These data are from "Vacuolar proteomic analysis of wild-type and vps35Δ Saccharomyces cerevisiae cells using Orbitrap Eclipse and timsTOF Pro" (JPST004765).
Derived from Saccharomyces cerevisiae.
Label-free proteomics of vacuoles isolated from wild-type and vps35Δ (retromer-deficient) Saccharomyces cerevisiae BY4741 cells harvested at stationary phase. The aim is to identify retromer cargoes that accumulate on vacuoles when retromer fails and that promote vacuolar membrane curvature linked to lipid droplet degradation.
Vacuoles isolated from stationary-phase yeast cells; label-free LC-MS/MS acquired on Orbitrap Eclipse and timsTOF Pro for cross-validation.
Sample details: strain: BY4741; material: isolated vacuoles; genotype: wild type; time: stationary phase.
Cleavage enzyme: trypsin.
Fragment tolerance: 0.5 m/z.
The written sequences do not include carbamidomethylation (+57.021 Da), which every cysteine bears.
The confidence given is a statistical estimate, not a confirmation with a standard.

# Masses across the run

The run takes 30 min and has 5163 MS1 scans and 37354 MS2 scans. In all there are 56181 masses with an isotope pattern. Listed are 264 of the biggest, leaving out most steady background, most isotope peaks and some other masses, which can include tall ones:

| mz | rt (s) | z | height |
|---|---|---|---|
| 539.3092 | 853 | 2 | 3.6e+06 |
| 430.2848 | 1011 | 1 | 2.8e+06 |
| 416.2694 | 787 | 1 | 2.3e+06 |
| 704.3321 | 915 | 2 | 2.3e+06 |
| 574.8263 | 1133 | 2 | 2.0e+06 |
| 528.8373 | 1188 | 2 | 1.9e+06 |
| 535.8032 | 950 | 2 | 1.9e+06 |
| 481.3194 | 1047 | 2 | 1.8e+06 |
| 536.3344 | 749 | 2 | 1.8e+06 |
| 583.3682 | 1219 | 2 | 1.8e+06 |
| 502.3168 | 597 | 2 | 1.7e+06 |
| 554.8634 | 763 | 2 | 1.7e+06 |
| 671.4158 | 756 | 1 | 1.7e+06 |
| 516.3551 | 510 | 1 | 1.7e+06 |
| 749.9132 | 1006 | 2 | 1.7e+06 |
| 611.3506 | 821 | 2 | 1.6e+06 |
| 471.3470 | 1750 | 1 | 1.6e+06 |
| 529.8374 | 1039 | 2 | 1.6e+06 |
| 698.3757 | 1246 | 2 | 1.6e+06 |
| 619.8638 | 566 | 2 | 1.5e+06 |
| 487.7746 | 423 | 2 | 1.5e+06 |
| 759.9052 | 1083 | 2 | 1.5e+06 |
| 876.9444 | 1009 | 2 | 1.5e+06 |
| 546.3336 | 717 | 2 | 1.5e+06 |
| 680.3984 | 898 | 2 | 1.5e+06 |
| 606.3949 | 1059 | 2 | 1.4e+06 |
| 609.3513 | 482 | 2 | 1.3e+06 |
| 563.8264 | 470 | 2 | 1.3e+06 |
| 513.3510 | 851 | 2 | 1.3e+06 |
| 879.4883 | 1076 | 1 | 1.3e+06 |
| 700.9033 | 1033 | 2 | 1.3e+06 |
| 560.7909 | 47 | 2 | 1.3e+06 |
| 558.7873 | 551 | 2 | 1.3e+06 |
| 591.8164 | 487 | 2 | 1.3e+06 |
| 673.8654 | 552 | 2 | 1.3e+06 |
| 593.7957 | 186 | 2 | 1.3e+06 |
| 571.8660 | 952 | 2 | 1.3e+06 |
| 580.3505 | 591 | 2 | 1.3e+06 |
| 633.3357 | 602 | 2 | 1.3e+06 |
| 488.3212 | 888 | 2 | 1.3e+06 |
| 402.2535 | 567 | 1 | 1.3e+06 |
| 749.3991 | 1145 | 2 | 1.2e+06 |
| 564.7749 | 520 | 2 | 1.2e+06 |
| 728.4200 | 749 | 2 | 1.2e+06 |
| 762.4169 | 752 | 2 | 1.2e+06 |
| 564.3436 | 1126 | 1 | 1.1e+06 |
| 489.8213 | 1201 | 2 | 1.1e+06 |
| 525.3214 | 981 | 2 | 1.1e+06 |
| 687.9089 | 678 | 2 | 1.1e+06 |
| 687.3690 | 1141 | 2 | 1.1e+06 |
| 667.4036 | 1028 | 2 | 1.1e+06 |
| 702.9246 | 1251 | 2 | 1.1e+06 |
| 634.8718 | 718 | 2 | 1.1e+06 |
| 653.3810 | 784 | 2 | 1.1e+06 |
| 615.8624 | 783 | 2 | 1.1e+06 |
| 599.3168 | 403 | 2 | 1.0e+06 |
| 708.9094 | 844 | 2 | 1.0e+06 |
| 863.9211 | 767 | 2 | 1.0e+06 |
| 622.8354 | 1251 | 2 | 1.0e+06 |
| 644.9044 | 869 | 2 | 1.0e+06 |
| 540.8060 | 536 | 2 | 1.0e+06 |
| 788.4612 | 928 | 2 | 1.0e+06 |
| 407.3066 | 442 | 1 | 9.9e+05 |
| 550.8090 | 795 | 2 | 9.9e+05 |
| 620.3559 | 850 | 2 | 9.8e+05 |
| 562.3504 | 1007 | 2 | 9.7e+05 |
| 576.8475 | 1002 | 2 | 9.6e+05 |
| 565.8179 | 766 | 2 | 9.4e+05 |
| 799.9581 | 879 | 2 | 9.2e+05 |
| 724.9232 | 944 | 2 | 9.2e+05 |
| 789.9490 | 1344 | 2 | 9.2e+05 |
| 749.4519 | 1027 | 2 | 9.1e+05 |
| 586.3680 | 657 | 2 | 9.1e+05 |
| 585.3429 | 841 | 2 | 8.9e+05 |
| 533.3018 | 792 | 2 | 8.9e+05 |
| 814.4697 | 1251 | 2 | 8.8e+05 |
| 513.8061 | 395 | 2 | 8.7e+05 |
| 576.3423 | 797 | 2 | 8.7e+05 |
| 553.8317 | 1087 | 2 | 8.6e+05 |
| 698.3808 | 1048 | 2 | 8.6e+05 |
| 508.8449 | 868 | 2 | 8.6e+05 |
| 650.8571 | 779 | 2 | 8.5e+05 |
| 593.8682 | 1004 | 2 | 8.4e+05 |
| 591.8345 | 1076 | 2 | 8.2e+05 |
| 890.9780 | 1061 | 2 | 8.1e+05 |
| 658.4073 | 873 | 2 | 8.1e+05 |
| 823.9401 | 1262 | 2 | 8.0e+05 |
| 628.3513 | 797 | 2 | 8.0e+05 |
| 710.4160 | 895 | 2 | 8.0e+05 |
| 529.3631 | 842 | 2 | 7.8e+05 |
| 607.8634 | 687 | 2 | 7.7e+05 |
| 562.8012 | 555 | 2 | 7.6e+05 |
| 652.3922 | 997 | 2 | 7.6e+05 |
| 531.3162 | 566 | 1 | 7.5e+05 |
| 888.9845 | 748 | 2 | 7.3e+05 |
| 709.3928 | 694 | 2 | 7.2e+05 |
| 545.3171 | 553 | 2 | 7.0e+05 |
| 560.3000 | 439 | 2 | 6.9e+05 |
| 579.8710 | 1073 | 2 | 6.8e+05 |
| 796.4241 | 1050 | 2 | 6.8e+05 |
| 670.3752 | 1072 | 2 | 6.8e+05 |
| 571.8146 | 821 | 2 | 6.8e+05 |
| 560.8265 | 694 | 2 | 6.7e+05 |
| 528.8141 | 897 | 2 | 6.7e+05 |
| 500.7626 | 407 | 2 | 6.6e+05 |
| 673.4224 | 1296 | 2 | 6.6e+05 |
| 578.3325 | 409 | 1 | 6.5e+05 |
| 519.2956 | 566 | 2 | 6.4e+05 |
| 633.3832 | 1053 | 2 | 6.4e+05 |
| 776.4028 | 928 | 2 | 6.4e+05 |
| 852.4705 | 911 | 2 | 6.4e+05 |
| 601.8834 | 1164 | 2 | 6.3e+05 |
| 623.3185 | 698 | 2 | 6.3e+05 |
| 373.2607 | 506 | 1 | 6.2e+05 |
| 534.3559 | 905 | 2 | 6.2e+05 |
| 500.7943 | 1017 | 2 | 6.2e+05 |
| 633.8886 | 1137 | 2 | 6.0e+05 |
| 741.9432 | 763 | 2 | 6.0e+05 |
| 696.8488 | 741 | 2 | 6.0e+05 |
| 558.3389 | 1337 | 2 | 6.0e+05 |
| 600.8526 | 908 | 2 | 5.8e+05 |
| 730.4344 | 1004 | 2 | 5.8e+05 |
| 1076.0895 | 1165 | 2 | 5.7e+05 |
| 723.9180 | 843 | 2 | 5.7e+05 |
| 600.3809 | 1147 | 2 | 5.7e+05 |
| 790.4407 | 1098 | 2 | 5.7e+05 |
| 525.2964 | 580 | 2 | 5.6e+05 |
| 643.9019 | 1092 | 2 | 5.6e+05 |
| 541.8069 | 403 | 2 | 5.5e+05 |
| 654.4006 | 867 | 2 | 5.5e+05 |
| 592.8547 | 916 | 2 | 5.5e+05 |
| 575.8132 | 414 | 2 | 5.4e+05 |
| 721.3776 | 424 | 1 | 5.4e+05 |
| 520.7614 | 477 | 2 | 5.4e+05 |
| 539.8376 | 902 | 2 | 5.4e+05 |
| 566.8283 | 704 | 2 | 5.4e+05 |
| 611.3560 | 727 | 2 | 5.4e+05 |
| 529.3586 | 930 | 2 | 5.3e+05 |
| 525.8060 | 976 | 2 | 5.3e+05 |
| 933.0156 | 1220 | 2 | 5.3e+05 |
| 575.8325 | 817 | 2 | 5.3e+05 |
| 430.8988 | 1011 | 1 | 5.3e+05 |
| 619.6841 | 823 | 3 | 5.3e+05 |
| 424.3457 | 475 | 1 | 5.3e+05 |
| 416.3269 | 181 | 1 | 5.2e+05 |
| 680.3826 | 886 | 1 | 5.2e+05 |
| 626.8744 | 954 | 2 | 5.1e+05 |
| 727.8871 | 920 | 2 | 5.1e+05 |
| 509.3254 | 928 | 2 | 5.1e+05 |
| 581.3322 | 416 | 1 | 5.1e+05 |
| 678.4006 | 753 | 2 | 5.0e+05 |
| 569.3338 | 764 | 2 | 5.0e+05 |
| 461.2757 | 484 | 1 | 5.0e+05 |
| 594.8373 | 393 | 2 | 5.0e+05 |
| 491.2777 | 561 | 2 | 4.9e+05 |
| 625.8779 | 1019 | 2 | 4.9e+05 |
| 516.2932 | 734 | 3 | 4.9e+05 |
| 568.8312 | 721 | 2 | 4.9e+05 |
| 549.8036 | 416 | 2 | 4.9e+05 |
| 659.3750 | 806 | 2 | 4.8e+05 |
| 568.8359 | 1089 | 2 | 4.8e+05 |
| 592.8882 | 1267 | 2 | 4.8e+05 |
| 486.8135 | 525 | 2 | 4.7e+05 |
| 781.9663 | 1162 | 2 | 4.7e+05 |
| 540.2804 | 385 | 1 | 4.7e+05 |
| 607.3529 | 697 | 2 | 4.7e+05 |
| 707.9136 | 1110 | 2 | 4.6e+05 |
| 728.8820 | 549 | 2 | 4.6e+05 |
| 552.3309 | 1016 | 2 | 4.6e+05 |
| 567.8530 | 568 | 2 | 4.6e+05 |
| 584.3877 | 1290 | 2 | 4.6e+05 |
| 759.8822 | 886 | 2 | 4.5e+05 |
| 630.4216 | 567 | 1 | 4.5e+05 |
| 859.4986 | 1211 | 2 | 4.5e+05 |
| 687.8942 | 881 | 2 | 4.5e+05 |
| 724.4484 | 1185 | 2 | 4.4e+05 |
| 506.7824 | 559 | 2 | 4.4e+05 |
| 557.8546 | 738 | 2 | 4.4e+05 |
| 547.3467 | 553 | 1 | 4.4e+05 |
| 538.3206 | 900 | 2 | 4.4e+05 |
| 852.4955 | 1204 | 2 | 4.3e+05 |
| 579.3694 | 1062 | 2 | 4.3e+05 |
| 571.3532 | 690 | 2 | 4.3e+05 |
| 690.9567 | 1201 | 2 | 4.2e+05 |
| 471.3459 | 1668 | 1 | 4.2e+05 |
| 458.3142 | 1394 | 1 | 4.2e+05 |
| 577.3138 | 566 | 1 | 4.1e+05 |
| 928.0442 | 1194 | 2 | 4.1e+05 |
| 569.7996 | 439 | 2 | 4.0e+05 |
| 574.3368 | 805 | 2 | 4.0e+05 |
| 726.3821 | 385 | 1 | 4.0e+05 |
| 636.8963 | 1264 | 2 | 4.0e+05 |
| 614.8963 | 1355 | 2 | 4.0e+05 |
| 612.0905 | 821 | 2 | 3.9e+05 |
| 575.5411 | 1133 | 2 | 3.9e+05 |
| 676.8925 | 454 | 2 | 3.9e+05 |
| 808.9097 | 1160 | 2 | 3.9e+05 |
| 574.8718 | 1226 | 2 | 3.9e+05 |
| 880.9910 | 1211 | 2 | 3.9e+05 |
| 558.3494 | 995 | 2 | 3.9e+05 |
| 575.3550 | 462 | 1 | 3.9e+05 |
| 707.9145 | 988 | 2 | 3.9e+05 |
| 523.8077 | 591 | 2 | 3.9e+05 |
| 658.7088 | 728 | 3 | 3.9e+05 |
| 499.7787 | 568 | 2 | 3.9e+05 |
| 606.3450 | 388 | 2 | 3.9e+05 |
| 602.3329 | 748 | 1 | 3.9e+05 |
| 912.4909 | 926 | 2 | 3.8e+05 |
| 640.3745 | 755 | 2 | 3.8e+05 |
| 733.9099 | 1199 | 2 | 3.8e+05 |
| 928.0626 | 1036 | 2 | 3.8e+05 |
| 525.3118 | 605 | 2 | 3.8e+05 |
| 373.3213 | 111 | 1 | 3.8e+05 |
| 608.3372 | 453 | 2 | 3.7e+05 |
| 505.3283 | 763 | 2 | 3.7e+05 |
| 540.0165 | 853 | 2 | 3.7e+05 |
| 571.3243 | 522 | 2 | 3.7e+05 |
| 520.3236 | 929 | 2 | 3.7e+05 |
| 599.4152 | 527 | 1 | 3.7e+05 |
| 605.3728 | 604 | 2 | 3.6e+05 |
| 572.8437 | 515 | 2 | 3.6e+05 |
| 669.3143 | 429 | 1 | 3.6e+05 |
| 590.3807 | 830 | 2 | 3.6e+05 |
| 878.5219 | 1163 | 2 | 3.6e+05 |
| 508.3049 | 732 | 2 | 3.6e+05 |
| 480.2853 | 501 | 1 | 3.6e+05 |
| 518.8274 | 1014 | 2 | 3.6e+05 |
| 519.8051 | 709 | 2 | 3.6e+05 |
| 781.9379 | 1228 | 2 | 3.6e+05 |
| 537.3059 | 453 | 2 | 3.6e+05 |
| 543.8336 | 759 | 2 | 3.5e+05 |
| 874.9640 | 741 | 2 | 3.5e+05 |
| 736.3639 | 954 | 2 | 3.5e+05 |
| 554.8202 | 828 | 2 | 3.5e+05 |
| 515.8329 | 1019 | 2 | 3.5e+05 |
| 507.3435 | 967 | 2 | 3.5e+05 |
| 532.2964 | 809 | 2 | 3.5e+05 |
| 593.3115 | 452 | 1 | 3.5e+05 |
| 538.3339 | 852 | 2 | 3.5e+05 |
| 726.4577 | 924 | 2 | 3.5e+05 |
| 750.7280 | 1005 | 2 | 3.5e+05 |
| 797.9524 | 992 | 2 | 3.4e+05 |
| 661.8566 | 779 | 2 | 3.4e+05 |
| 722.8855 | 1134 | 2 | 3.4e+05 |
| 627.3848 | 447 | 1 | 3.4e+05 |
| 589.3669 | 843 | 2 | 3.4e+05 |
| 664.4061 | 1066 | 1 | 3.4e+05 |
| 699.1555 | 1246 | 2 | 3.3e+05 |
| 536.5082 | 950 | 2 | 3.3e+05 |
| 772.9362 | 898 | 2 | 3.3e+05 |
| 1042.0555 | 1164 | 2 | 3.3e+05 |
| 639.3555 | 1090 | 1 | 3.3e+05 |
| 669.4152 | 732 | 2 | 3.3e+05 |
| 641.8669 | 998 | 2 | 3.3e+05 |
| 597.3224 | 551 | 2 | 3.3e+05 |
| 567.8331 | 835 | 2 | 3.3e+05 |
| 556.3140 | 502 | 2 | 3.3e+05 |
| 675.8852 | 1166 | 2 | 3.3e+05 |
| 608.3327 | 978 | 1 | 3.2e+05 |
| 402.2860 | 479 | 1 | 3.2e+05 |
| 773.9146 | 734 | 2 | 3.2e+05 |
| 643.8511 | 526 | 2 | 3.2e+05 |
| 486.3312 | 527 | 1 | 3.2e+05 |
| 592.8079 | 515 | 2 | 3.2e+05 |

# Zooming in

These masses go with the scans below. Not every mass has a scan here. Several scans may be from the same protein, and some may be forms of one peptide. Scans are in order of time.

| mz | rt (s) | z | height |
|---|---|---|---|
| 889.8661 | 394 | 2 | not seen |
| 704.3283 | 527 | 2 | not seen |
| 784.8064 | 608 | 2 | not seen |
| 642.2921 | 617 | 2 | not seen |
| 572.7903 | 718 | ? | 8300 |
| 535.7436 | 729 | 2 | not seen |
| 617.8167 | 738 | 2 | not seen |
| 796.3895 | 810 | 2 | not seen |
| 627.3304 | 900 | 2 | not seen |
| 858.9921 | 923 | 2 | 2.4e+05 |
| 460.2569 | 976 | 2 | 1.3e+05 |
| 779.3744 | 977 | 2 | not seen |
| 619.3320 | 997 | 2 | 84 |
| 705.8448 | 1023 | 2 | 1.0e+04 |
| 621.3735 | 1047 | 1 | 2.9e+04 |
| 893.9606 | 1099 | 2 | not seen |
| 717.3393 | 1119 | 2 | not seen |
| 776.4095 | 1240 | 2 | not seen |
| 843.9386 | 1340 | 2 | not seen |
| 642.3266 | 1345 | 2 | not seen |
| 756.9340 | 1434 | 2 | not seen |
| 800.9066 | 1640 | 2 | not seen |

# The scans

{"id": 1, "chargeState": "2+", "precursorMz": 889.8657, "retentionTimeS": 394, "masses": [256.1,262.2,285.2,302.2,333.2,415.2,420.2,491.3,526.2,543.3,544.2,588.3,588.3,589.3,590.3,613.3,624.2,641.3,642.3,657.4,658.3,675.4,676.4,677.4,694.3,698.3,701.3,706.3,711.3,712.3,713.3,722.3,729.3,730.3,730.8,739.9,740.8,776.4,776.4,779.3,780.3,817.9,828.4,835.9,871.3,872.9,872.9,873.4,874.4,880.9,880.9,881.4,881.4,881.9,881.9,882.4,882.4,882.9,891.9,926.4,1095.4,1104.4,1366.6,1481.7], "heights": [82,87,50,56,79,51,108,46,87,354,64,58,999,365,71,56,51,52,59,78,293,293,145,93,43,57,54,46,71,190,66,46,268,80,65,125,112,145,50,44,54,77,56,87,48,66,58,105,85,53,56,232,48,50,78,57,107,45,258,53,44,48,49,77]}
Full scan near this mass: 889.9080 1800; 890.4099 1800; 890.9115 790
Matched peaks:
y2	262.2
y3	333.2
y4	420.2
y5	491.3
y6	588.3
y7	675.4
y8	776.4
y14++	739.9
b4	415.2
b5	543.3
b6	658.3
b7	729.3
b10	1104.4
y7-H2O	657.4
y9-NH3	873.4
b5-NH3	526.2
b6-NH3	641.3
b7-H2O	711.3
b7-NH3	712.3
b8-H2O	871.3
a7	701.3
precursor-H2O++	880.9
b5 13C	544.2
y6 13C	589.3
y7 13C	676.4
b7-NH3 13C	713.3
b7 13C	730.3
Candidate: GNENQDACNTSPASADK
Reliability: 99%
Close rivals: none close
From: Cerevisin (PRB1, P09232)

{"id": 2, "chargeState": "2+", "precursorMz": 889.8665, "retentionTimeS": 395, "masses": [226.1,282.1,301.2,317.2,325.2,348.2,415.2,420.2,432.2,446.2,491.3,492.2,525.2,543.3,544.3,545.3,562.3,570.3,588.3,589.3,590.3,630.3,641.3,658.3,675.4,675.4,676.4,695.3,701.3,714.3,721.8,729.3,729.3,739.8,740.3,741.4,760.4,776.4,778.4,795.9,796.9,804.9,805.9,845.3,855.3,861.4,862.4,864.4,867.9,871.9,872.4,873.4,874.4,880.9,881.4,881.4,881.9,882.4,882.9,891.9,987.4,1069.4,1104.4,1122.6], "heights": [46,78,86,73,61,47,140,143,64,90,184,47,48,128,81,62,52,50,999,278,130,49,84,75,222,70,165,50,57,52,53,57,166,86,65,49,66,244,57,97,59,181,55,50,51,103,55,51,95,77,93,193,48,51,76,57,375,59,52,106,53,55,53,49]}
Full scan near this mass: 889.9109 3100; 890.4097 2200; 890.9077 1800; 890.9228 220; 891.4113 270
Same precursor as scan 1 and at about the same time. The peaks in common include scan 1's b7, b10, y4, y5, y6, y7, y8 and y14++.
Matched peaks:
y4	420.2
y5	491.3
y6	588.3
y7	675.4
y8	776.4
y14++	739.8
b3	301.2
b4	415.2
b5	543.3
b6	658.3
b7	729.3
b10	1104.4
y6-H2O	570.3
y9-NH3	873.4
b5-H2O	525.2
b6-NH3	641.3
a6	630.3
a7	701.3
y16++ or a8	861.4
b8-NH3 or y9-H2O	872.4
precursor-H2O++	880.9
y5 13C	492.2
y6 13C	589.3
y9-NH3 13C	874.4
Candidate: GNENQDACNTSPASADK
Reliability: 99%
Close rivals: none close
From: Cerevisin (PRB1, P09232)

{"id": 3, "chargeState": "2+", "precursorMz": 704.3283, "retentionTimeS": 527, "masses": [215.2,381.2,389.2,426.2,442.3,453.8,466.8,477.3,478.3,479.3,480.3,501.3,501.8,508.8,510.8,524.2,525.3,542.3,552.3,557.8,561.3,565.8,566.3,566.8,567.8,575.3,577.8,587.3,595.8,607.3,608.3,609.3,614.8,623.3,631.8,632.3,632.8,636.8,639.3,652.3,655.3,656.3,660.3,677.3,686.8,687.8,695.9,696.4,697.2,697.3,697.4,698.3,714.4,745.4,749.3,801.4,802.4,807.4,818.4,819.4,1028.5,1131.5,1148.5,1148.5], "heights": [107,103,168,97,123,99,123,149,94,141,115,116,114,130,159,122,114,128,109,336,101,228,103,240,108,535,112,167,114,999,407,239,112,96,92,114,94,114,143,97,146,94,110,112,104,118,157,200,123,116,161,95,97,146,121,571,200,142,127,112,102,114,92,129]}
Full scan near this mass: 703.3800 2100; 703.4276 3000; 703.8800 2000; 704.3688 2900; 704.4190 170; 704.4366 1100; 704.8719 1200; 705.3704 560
Matched peaks:
y3	389.2
y7	801.4
b4	381.2
b5	478.3
b6	607.3
b8	818.4
b11	1148.5
b11-NH3	1131.5
b6 13C	608.3
y7 13C	802.4
Candidate: HVSGPEPNNSEIQ
Reliability: 99%
Close rivals: none close
From: Uncharacterized protein ANR2 (ANR2, P36090)

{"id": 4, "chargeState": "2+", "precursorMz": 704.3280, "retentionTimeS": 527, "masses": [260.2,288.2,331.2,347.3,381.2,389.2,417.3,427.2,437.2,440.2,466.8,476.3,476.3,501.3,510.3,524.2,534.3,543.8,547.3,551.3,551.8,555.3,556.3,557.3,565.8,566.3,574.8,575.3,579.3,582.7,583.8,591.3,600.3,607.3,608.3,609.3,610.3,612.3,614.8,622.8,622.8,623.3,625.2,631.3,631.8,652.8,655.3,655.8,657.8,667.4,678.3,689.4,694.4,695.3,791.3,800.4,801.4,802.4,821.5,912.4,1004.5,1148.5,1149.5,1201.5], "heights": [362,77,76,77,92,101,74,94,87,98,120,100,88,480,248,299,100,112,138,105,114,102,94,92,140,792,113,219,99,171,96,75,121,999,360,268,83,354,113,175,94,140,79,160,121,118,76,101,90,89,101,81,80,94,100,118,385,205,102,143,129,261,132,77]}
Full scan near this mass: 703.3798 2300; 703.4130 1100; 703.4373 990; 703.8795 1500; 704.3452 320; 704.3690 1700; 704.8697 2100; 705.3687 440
The same precursor as scan 3 and at about the same time. Recurring here: that scan's b4, b6, b11, y3 and y7.
Matched peaks:
y2	260.2
y3	389.2
y4	476.3
y7	801.4
b4	381.2
b6	607.3
b11	1148.5
y8-H2O	912.4
b8-H2O	800.4
precursor-H2O++	695.3
b6 13C	608.3
y7 13C	802.4
b11 13C	1149.5
Candidate: HVSGPEPNNSEIQ
Reliability: 99%
Close rivals: none close
From: Uncharacterized protein ANR2 (ANR2, P36090)

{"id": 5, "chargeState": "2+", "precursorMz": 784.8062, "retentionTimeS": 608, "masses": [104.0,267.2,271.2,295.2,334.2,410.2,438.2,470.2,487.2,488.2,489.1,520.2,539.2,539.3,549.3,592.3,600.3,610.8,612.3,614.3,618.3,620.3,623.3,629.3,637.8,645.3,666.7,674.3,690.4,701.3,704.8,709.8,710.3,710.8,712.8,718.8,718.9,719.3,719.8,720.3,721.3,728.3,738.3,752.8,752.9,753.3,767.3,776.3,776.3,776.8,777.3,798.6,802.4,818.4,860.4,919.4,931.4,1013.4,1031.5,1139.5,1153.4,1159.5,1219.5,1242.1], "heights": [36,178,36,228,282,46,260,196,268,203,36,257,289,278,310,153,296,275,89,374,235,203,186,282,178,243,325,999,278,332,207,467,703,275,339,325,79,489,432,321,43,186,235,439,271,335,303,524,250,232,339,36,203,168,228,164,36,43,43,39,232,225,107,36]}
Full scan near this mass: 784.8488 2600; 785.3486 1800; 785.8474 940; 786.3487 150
Matched peaks:
y6	674.3
y7	802.4
y10	1159.5
y11++	637.8
b2	295.2
b3	410.2
b4	539.2
b6	767.3
b12++	718.8
y5-NH3	600.3
y9-NH3	1013.4
b10-NH3	1219.5
a2	267.2
Candidate: FFDENNQGHM[+15.9949]AEN
Reliability: 98%
Close rivals: none close
From: Uncharacterized protein ANR2 (ANR2, P36090)

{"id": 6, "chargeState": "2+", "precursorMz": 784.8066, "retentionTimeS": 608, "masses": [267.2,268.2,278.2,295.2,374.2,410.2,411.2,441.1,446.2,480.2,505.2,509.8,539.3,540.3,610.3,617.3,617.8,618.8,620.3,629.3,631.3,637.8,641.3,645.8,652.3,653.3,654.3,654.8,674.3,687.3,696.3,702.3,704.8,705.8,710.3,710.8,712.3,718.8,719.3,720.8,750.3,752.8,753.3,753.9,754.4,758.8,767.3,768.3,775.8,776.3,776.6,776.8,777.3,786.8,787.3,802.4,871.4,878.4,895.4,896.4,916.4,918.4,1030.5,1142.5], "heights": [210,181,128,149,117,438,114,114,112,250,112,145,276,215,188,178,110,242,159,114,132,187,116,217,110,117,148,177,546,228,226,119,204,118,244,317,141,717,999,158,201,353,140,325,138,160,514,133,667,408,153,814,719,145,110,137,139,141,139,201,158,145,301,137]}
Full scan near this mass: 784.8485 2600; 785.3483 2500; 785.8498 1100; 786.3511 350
Same precursor as scan 5 and at about the same time. The peaks in common include that scan's b2, b3, b4, b6, b12++, y6, y7 and y11++.
Matched peaks:
y4	480.2
y5	617.3
y6	674.3
y7	802.4
y8	916.4
y9	1030.5
y11++	637.8
b2	295.2
b3	410.2
b4	539.3
b5	653.3
b6	767.3
b7	895.4
b12++	718.8
y10-NH3	1142.5
b6-NH3	750.3
b7-NH3	878.4
a2	267.2
precursor-H2O++	775.8
b3 13C	411.2
b6 13C	768.3
Candidate: FFDENNQGHM[+15.9949]AEN
Reliability: 99%
Close rivals: none close
From: Uncharacterized protein ANR2 (ANR2, P36090)

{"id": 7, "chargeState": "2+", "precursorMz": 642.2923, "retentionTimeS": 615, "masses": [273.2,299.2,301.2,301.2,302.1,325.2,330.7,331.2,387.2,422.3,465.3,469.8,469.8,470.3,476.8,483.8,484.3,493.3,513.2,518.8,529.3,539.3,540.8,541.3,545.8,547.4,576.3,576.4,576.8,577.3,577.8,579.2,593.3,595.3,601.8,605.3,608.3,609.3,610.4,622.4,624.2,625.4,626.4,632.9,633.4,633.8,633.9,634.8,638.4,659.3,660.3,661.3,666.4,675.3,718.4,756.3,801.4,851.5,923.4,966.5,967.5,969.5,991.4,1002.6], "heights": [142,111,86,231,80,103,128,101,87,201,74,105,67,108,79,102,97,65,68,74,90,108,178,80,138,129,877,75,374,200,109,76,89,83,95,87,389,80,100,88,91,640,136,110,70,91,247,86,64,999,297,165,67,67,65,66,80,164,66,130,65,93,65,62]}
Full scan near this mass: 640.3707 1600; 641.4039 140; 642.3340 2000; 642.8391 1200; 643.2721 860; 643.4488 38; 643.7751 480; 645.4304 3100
Matched peaks:
y6	625.4
b2	301.2
b5	659.3
b6	756.3
b8	966.5
b10++	576.3
y6-NH3	608.3
a2	273.2
a4	484.3
precursor-H2O++	633.4
y6-NH3 13C	609.3
y6 13C	626.4
b5 13C	660.3
b8 13C	967.5
Candidate: HYPNM[+15.9949]PPINAN
Reliability: 98%
Close rivals: none close
From: Triacylglycerol lipase 3 (TGL3, P40308)

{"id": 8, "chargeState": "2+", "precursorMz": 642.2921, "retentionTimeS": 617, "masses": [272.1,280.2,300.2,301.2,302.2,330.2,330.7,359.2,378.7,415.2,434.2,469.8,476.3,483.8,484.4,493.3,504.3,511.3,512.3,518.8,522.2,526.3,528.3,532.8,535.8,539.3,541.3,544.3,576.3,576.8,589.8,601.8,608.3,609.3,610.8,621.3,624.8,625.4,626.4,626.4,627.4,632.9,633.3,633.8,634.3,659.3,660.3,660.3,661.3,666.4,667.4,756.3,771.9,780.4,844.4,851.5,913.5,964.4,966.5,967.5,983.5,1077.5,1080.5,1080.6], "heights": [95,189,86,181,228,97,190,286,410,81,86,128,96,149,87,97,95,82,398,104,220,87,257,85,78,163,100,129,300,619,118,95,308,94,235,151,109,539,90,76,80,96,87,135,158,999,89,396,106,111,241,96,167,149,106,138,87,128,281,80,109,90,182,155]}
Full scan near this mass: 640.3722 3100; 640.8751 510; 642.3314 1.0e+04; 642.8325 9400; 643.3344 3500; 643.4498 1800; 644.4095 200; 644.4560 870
Same precursor as scan 7 and at about the same time. Recurring here: that scan's b2, b5, b6, b8, b10++ and y6.
Matched peaks:
y5	528.3
y6	625.4
y9	983.5
b2	301.2
b4	512.3
b5	659.3
b6	756.3
b6++	378.7
b8	966.5
b9	1080.5
b10++	576.3
y3-H2O	300.2
y5-NH3	511.3
y6-NH3	608.3
precursor-H2O++	633.3
y6-NH3 13C	609.3
y6 13C	626.4
b5 13C	660.3
b8 13C	967.5
Candidate: HYPNM[+15.9949]PPINAN
Reliability: 99%
Close rivals: none close
From: Triacylglycerol lipase 3 (TGL3, P40308)

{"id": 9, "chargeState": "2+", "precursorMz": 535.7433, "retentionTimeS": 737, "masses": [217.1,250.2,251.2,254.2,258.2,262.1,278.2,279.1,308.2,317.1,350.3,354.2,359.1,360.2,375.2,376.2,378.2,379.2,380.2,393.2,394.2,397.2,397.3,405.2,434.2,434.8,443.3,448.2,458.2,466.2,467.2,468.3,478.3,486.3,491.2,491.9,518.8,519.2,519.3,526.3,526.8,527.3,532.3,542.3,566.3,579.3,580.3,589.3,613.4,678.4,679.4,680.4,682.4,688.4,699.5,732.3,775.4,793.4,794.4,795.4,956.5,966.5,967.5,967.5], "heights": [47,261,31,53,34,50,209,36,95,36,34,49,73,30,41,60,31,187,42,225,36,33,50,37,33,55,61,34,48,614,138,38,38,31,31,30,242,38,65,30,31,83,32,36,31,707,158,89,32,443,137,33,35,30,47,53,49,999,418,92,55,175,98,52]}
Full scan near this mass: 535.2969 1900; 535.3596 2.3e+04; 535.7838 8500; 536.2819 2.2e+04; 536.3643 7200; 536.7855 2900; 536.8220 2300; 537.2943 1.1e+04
Matched peaks:
y2	279.1
y3	393.2
y7	793.4
y8	956.5
b2	278.2
b4	478.3
b5	579.3
b6	678.4
y3-H2O	375.2
y3-NH3	376.2
y6-H2O	688.4
a2	250.2
y3 13C	394.2
b5 13C	580.3
b6 13C	679.4
y7 13C	794.4
Candidate: NYSLTVNME
Reliability: 98%
Close rivals: none close
From: Minichromosome maintenance protein 5 (MCM5, P29496)

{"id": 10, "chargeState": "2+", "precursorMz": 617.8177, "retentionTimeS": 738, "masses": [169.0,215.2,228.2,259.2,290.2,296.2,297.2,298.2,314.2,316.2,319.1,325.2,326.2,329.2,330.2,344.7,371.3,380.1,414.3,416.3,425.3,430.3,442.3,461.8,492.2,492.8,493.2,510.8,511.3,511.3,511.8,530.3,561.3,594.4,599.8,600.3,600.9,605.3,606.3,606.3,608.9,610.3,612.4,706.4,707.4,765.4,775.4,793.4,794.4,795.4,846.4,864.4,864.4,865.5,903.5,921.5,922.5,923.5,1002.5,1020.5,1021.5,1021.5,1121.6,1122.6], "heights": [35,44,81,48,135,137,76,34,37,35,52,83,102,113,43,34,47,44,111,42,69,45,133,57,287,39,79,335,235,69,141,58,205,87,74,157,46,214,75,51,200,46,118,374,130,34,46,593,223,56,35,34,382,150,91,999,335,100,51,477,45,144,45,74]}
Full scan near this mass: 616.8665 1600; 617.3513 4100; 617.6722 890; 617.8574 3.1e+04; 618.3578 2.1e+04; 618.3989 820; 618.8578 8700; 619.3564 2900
Matched peaks:
y2	290.2
y4	492.2
y5	605.3
y6	706.4
y7	793.4
y8	864.4
y9	921.5
y10	1020.5
y10++	510.8
y11	1121.6
y11++	561.3
b2	215.2
b3	314.2
b4	371.3
b5	442.3
y7-H2O	775.4
y8-H2O	846.4
y9-H2O	903.5
y10-H2O	1002.5
b3-H2O	296.2
b5-NH3	425.3
b6-H2O	511.3
b7-H2O	612.4
a5	414.3
precursor-H2O++	608.9
y5 13C	606.3
y6 13C	707.4
y7 13C	794.4
y8 13C	865.5
y9 13C	922.5
y10 13C	1021.5
Candidate: ITVGASTLSDDR
Reliability: 99%
Close rivals: none close
From: Cerevisin (PRB1, P09232)

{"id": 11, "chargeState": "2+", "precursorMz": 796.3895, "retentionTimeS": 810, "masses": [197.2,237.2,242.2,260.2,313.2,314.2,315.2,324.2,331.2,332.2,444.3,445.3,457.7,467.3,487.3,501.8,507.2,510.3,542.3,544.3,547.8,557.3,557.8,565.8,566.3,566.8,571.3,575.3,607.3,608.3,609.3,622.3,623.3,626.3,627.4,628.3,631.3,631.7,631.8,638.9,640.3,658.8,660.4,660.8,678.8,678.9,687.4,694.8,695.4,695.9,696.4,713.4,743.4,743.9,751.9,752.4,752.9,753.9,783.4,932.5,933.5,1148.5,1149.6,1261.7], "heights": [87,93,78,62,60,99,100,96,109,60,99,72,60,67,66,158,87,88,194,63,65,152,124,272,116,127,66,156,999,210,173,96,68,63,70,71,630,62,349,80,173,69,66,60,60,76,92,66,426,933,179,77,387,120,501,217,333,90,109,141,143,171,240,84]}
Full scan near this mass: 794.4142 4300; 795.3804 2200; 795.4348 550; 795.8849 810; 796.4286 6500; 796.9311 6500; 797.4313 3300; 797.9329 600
Relative to scan 4, the neutral mass is about 184.12 Da heavier. Shared peaks include that scan's b6 and b11. Shifted by that mass: scan 4's y2 to 444.3 (y4 here), y4 to 660.4 (y6 here).
Matched peaks:
y3	331.2
y4	444.3
y6	660.4
b2	237.2
b3	324.2
b6	607.3
b9	932.5
b10++	510.3
b11	1148.5
b12	1261.7
b12++	631.3
b13++	695.4
b14++	751.9
y3-H2O	313.2
y3-NH3	314.2
b6 13C	608.3
Candidate: HVSGPEPNNSEIQIA
Reliability: 99%
Close rivals: none close
From: Uncharacterized protein ANR2 (ANR2, P36090)

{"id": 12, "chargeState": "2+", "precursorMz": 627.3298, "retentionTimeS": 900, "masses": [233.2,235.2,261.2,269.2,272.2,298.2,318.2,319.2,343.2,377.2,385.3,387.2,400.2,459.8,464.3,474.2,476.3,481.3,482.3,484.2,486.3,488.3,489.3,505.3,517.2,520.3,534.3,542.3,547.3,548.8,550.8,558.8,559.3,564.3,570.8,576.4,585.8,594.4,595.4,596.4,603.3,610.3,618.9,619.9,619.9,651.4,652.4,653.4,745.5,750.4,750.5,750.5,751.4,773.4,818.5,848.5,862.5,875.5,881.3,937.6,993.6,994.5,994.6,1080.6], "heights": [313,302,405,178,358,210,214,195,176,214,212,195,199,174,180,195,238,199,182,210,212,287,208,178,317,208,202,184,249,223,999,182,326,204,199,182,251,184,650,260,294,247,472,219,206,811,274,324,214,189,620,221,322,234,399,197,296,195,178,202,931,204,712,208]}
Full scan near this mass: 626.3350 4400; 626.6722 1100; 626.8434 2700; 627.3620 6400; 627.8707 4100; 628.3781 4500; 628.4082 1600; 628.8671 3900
Matched peaks:
y4	481.3
y5	594.4
y6	651.4
y7	750.5
y10	993.6
b2	261.2
b6	603.3
b8	773.4
y4-NH3	464.3
y5-H2O	576.4
b4-H2O	387.2
b5-H2O	486.3
a2	233.2
a4	377.2
a5	476.3
a8	745.5
b3 or y3	318.2
y6 13C	652.4
y10 13C	994.5
Candidate: M[+15.9949]IGSVVGIYNGK
Reliability: 99%
Close rivals: none close
From: Small ribosomal subunit protein uS19 (RPS15, Q01855)

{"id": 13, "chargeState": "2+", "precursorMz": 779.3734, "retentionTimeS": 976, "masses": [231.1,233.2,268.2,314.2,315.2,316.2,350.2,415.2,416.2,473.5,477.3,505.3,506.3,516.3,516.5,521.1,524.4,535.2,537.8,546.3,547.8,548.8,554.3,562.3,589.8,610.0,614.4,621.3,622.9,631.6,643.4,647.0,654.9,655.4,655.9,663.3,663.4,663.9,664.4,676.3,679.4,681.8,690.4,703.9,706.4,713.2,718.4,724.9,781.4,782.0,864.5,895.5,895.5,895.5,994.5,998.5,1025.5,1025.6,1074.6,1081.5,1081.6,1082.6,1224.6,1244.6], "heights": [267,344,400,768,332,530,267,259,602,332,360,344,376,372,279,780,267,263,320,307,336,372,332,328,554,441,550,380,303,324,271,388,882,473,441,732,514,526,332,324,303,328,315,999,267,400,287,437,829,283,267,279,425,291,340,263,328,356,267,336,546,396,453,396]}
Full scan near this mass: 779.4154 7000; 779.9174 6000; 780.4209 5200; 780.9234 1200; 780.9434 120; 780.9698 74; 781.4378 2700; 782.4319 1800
Matched peaks:
y2	233.2
y5	546.3
y8	895.5
y10	1081.6
y11	1244.6
y11++	622.9
y12++	679.4
b3	314.2
b4	477.3
b6	663.3
b11	1224.6
b5-H2O	516.3
b9-H2O	994.5
y10 13C	1082.6
Candidate: EAIYGEPDHVITVD
Reliability: 99%
Close rivals: none close
From: Iron transport multicopper oxidase FET3 (FET3, P38993)

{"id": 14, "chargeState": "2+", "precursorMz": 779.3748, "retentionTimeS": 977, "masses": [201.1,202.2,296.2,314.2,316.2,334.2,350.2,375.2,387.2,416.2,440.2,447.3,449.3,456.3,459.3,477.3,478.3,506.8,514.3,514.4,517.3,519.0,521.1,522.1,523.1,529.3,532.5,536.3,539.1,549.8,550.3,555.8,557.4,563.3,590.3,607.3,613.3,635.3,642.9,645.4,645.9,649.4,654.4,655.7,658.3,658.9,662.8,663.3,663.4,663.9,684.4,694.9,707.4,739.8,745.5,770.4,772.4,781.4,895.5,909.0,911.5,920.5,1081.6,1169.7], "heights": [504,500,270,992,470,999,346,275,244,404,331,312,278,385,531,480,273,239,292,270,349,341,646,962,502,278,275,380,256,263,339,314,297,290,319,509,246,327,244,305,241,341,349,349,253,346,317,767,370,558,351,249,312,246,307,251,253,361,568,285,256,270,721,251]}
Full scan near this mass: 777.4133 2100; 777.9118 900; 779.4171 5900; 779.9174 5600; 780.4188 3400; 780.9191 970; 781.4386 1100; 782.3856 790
The same precursor as scan 13 and at about the same time. Shared peaks include scan 13's b3, b4, b6, y8 and y10.
Matched peaks:
y3	334.2
y4	447.3
y8	895.5
y10	1081.6
b2	201.1
b3	314.2
b4	477.3
b6	663.3
b9++	506.8
y5-NH3	529.3
y10-H2O++	532.5
b3-H2O	296.2
b4-H2O	459.3
b6-H2O	645.4
a4	449.3
precursor-H2O++	770.4
Candidate: EAIYGEPDHVITVD
Reliability: 99%
Close rivals: none close
From: Iron transport multicopper oxidase FET3 (FET3, P38993)

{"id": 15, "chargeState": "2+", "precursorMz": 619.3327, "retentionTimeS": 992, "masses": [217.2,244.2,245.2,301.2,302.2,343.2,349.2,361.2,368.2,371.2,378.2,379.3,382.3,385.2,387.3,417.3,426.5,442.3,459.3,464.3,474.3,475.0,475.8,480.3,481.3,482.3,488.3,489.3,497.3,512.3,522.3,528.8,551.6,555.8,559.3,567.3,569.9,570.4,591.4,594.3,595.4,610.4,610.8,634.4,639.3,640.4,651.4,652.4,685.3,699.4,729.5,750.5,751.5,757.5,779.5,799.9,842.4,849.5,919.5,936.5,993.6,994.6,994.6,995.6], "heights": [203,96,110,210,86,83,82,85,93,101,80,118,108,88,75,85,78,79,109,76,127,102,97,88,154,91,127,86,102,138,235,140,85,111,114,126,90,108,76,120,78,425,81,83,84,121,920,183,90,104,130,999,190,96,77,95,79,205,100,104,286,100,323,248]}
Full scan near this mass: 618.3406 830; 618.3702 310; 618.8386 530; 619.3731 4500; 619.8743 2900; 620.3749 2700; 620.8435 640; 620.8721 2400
Relative to scan 12, the neutral mass is about 15.99 Da lighter. Shared peaks include that scan's y4, y5, y6, y7 and y10. Moved by the same mass: that scan's b2 to 245.2, b8 to 757.5.
Matched peaks:
y4	481.3
y5	594.3
y6	651.4
y7	750.5
y8	849.5
y9	936.5
y10	993.6
y10++	497.3
b2	245.2
b3	302.2
b5	488.3
b8	757.5
y3-NH3	301.2
y4-NH3	464.3
y6-NH3	634.4
y9-NH3	919.5
b4-H2O	371.2
a2	217.2
a4	361.2
precursor-H2O++	610.4
y6 13C	652.4
y7 13C	751.5
y10 13C	994.6
Candidate: MIGSVVGIYNGK
Reliability: 99%
Close rivals: none close
From: Small ribosomal subunit protein uS19 (RPS15, Q01855)

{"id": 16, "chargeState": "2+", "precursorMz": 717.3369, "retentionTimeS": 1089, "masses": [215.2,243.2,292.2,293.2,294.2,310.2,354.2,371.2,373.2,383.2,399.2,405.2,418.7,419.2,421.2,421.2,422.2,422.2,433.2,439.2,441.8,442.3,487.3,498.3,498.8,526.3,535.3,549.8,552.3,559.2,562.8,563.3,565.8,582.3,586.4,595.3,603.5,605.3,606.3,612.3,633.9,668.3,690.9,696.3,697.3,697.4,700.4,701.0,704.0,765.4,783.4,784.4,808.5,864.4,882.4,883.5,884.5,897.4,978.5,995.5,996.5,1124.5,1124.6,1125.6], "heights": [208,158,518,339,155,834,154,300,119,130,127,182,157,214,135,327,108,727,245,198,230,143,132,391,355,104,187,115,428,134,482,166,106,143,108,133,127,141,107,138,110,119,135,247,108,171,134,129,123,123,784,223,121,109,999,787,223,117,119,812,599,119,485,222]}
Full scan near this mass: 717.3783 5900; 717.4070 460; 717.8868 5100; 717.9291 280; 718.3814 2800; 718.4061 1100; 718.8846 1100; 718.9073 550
Matched peaks:
y2	310.2
y3	439.2
y4	552.3
b4	582.3
b5	696.3
b6	783.4
b7	882.4
b8	995.5
b8++	498.3
b9	1124.6
b9++	562.8
y3-H2O	421.2
y3-NH3	422.2
y4-NH3	535.3
b6-H2O	765.4
b7-H2O	864.4
b8-NH3	978.5
a5	668.3
a2 or y2-H2O	292.2
b5 13C	697.3
b6 13C	784.4
b8 13C	996.5
b9 13C	1125.6
Candidate: RYDFNSVIEQY
Reliability: 99%
Close rivals: none close
From: Triacylglycerol lipase 3 (TGL3, P40308)

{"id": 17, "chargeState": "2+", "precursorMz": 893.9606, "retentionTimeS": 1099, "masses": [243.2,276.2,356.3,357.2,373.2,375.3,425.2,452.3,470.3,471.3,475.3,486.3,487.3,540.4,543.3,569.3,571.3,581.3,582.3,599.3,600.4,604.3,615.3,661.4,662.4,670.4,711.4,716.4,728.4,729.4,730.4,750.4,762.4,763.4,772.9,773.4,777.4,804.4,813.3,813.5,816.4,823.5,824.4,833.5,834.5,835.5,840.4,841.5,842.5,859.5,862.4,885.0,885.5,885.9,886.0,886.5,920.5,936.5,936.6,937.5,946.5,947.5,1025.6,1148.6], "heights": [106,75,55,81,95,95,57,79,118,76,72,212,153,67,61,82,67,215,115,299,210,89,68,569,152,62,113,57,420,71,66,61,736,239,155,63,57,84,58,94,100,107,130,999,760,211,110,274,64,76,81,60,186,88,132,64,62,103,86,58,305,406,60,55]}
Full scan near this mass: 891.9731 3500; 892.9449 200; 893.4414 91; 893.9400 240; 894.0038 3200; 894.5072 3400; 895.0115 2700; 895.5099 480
Matched peaks:
y2	276.2
y3	375.3
y5	604.3
y6	661.4
y7	762.4
y8	833.5
y9	946.5
y13++	716.4
y14++	772.9
b2	243.2
b3	356.3
b4	470.3
b5	599.3
b6	728.4
b7	841.5
b9	1025.6
y3-H2O	357.2
y8-NH3	816.4
b4-H2O	452.3
b5-H2O	581.3
b6-NH3	711.4
b7-H2O	823.5
b7-NH3	824.4
b8-H2O	936.5
a5	571.3
a7	813.5
precursor-H2O++	885.0
y6 13C	662.4
b6 13C	729.4
y7 13C	763.4
b7 13C	842.5
Candidate: ELINEELIATGNDVTR
Reliability: 99%
Close rivals: none close
From: Polyphosphoinositide phosphatase (FIG4, P42837)

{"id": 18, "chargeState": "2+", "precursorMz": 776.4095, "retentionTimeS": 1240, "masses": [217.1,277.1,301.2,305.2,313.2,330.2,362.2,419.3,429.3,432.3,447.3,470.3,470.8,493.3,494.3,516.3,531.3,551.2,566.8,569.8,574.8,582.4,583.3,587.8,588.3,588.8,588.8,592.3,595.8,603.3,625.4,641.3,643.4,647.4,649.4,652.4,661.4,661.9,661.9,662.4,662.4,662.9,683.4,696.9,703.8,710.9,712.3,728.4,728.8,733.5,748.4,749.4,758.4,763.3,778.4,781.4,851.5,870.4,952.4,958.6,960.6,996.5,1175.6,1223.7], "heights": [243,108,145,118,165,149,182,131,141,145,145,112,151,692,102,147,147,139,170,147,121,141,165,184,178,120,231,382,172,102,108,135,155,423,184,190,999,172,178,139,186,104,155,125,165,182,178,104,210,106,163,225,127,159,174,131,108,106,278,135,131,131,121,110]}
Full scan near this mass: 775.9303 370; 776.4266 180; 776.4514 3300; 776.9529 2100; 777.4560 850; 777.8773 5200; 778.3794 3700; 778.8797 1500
Matched peaks:
y8	960.6
b2	217.1
b3	330.2
b4	493.3
b5	592.3
b6	748.4
b11++	661.4
b4 13C	494.3
Candidate: DTLYVRPQSNFVI
Reliability: 99%
Close rivals: none close
From: Iron transport multicopper oxidase FET3 (FET3, P38993)

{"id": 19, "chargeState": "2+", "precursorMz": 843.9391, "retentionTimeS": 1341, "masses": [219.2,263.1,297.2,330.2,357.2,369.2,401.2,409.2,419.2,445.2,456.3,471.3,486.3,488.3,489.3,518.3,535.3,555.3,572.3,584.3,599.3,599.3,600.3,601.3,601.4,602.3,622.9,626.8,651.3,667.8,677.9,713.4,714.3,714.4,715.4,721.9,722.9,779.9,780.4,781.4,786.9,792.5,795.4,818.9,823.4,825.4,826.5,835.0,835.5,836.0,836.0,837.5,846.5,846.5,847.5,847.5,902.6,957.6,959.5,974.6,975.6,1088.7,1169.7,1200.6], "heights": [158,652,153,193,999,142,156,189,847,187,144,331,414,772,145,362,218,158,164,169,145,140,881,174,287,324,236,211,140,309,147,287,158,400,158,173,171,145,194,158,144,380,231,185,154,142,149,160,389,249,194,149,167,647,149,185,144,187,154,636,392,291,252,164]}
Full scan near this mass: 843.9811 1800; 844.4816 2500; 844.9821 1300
Matched peaks:
y4	488.3
y5	601.4
y8	974.6
y13++	786.9
b3	357.2
b4	471.3
b5	600.3
b6	713.4
y8-NH3	957.6
b7-NH3	825.4
a5	572.3
precursor-H2O++	835.0
y4 13C	489.3
b6 13C	714.3
y8 13C	975.6
Candidate: NLENEIEPFLNINK
Reliability: 99%
Close rivals: none close
From: Triacylglycerol lipase 3 (TGL3, P40308)

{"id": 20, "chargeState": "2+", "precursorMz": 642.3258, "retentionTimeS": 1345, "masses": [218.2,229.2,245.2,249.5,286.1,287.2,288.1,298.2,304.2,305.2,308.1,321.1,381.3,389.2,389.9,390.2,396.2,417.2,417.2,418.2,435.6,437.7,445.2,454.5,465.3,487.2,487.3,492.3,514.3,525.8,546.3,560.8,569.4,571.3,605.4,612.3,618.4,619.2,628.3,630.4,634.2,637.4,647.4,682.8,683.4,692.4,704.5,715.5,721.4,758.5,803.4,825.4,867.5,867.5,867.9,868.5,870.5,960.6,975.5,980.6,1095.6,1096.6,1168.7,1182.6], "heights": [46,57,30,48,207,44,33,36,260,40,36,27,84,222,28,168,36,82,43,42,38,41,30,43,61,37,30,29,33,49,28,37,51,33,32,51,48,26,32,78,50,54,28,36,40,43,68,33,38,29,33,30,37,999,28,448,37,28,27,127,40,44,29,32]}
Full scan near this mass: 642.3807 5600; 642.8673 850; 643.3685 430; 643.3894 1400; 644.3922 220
Matched peaks:
y3	381.3
y7	867.5
y8	980.6
y9	1095.6
y10	1182.6
b3	304.2
b4	417.2
b5	514.3
y4-H2O	492.3
y5-H2O	605.4
b3-H2O	286.1
a4	389.2
Candidate: TSDIPFLESFK
Reliability: 99%
Close rivals: none close
From: Uncharacterized protein ANR2 (ANR2, P36090)

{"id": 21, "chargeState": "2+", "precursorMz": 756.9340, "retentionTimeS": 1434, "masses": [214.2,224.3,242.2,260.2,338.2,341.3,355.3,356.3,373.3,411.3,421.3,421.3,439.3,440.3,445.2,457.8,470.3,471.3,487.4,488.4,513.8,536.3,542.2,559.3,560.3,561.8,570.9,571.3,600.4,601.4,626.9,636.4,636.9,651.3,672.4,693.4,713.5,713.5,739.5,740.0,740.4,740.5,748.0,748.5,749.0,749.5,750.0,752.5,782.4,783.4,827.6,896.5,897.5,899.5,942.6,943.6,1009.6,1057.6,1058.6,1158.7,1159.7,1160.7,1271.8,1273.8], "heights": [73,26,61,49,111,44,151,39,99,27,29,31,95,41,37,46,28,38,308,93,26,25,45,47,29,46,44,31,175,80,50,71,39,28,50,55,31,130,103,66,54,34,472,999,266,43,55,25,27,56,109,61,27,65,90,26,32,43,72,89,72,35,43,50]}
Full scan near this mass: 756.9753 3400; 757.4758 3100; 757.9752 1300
Matched peaks:
y2	260.2
y3	373.3
y4	487.4
y5	600.4
y6	713.5
y7	827.6
y8	942.6
y9	1057.6
y10	1158.7
y11	1271.8
y11++	636.4
b3	355.3
b5	571.3
y4-NH3	470.3
b3-NH3	338.2
b4-NH3	439.3
b7-H2O	782.4
b7-NH3	783.4
b8-NH3	896.5
b9-NH3	1009.6
a2	214.2
precursor-H2O++	748.0
y4 13C	488.4
y5 13C	601.4
b8-NH3 13C	897.5
y8 13C	943.6
y10 13C	1159.7
Candidate: QLLTDDNLLNIIK
Reliability: 99%
Close rivals: none close
From: Triacylglycerol lipase 3 (TGL3, P40308)

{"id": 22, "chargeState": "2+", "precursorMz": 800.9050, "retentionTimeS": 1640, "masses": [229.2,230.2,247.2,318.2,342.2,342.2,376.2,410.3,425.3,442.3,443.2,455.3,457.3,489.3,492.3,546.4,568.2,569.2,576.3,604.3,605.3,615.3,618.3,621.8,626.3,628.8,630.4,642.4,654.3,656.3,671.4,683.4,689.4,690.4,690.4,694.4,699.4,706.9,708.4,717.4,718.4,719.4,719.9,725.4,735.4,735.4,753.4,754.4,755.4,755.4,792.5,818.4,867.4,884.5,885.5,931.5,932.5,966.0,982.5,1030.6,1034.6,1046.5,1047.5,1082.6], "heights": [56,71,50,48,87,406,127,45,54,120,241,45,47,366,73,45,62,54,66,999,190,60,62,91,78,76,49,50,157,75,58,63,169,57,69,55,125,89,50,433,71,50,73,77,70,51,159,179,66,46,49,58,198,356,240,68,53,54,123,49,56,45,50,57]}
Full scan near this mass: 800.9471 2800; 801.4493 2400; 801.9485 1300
Matched peaks:
y4	442.3
y8	884.5
b2	229.2
b3	342.2
b4	489.3
b5	604.3
b6	717.4
y4-NH3	425.3
y8-NH3	867.4
b6-H2O	699.4
a5	576.3
a6	689.4
a9	1030.6
b5 13C	605.3
b6 13C	718.4
y8 13C	885.5
Candidate: DILFDIPEDTPNVL
Reliability: 65%
Close rivals: none of these, probability 35%
From: Cerevisin (PRB1, P09232), if the peptide is right

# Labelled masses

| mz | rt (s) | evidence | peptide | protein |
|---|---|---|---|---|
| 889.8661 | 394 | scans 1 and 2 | GNENQDACNTSPASADK | PRB1 |
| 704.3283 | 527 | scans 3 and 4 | HVSGPEPNNSEIQ | ANR2 |
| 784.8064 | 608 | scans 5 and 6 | FFDENNQGHM[+15.9949]AEN | ANR2 |
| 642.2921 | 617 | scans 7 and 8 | HYPNM[+15.9949]PPINAN | TGL3 |
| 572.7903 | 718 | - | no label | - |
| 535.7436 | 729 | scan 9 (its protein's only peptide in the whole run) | NYSLTVNME | MCM5 (rests on one peptide) |
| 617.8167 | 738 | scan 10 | ITVGASTLSDDR | PRB1 |
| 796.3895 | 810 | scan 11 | HVSGPEPNNSEIQIA | ANR2 |
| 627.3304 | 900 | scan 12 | M[+15.9949]IGSVVGIYNGK | RPS15 |
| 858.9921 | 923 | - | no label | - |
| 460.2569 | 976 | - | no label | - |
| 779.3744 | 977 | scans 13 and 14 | EAIYGEPDHVITVD | FET3 |
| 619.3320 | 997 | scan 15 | MIGSVVGIYNGK | RPS15 |
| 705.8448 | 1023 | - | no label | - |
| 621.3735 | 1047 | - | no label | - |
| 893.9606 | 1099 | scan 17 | ELINEELIATGNDVTR | FIG4 |
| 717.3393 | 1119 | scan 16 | RYDFNSVIEQY | TGL3 |
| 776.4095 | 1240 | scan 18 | DTLYVRPQSNFVI | FET3 |
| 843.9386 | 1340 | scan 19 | NLENEIEPFLNINK | TGL3 |
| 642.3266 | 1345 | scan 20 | TSDIPFLESFK | ANR2 |
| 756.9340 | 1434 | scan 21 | QLLTDDNLLNIIK | TGL3 |
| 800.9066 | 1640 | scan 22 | DILFDIPEDTPNVL (uncertain) | PRB1, if the peptide is right |

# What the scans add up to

- Scans 1, 2 and 10: 2 peptides of Cerevisin (PRB1, P09232). These scans cover residues 453-469 and 471-482 of its 635 residues. Scan 22 may belong here too.
- Scans 3, 4, 5, 6, 11 and 20: 4 peptides of Uncharacterized protein ANR2 (ANR2, P36090). These scans cover residues 185-197, 288-298 and 420-434 of its 516 residues.
- Scans 7, 8, 16, 19 and 21: 4 peptides of Triacylglycerol lipase 3 (TGL3, P40308). These scans cover residues 107-117, 256-268, 380-393 and 458-468 of its 642 residues.
- Scans 13, 14 and 18: 2 peptides of Iron transport multicopper oxidase FET3 (FET3, P38993). These scans cover residues 329-342 and 458-470 of its 636 residues.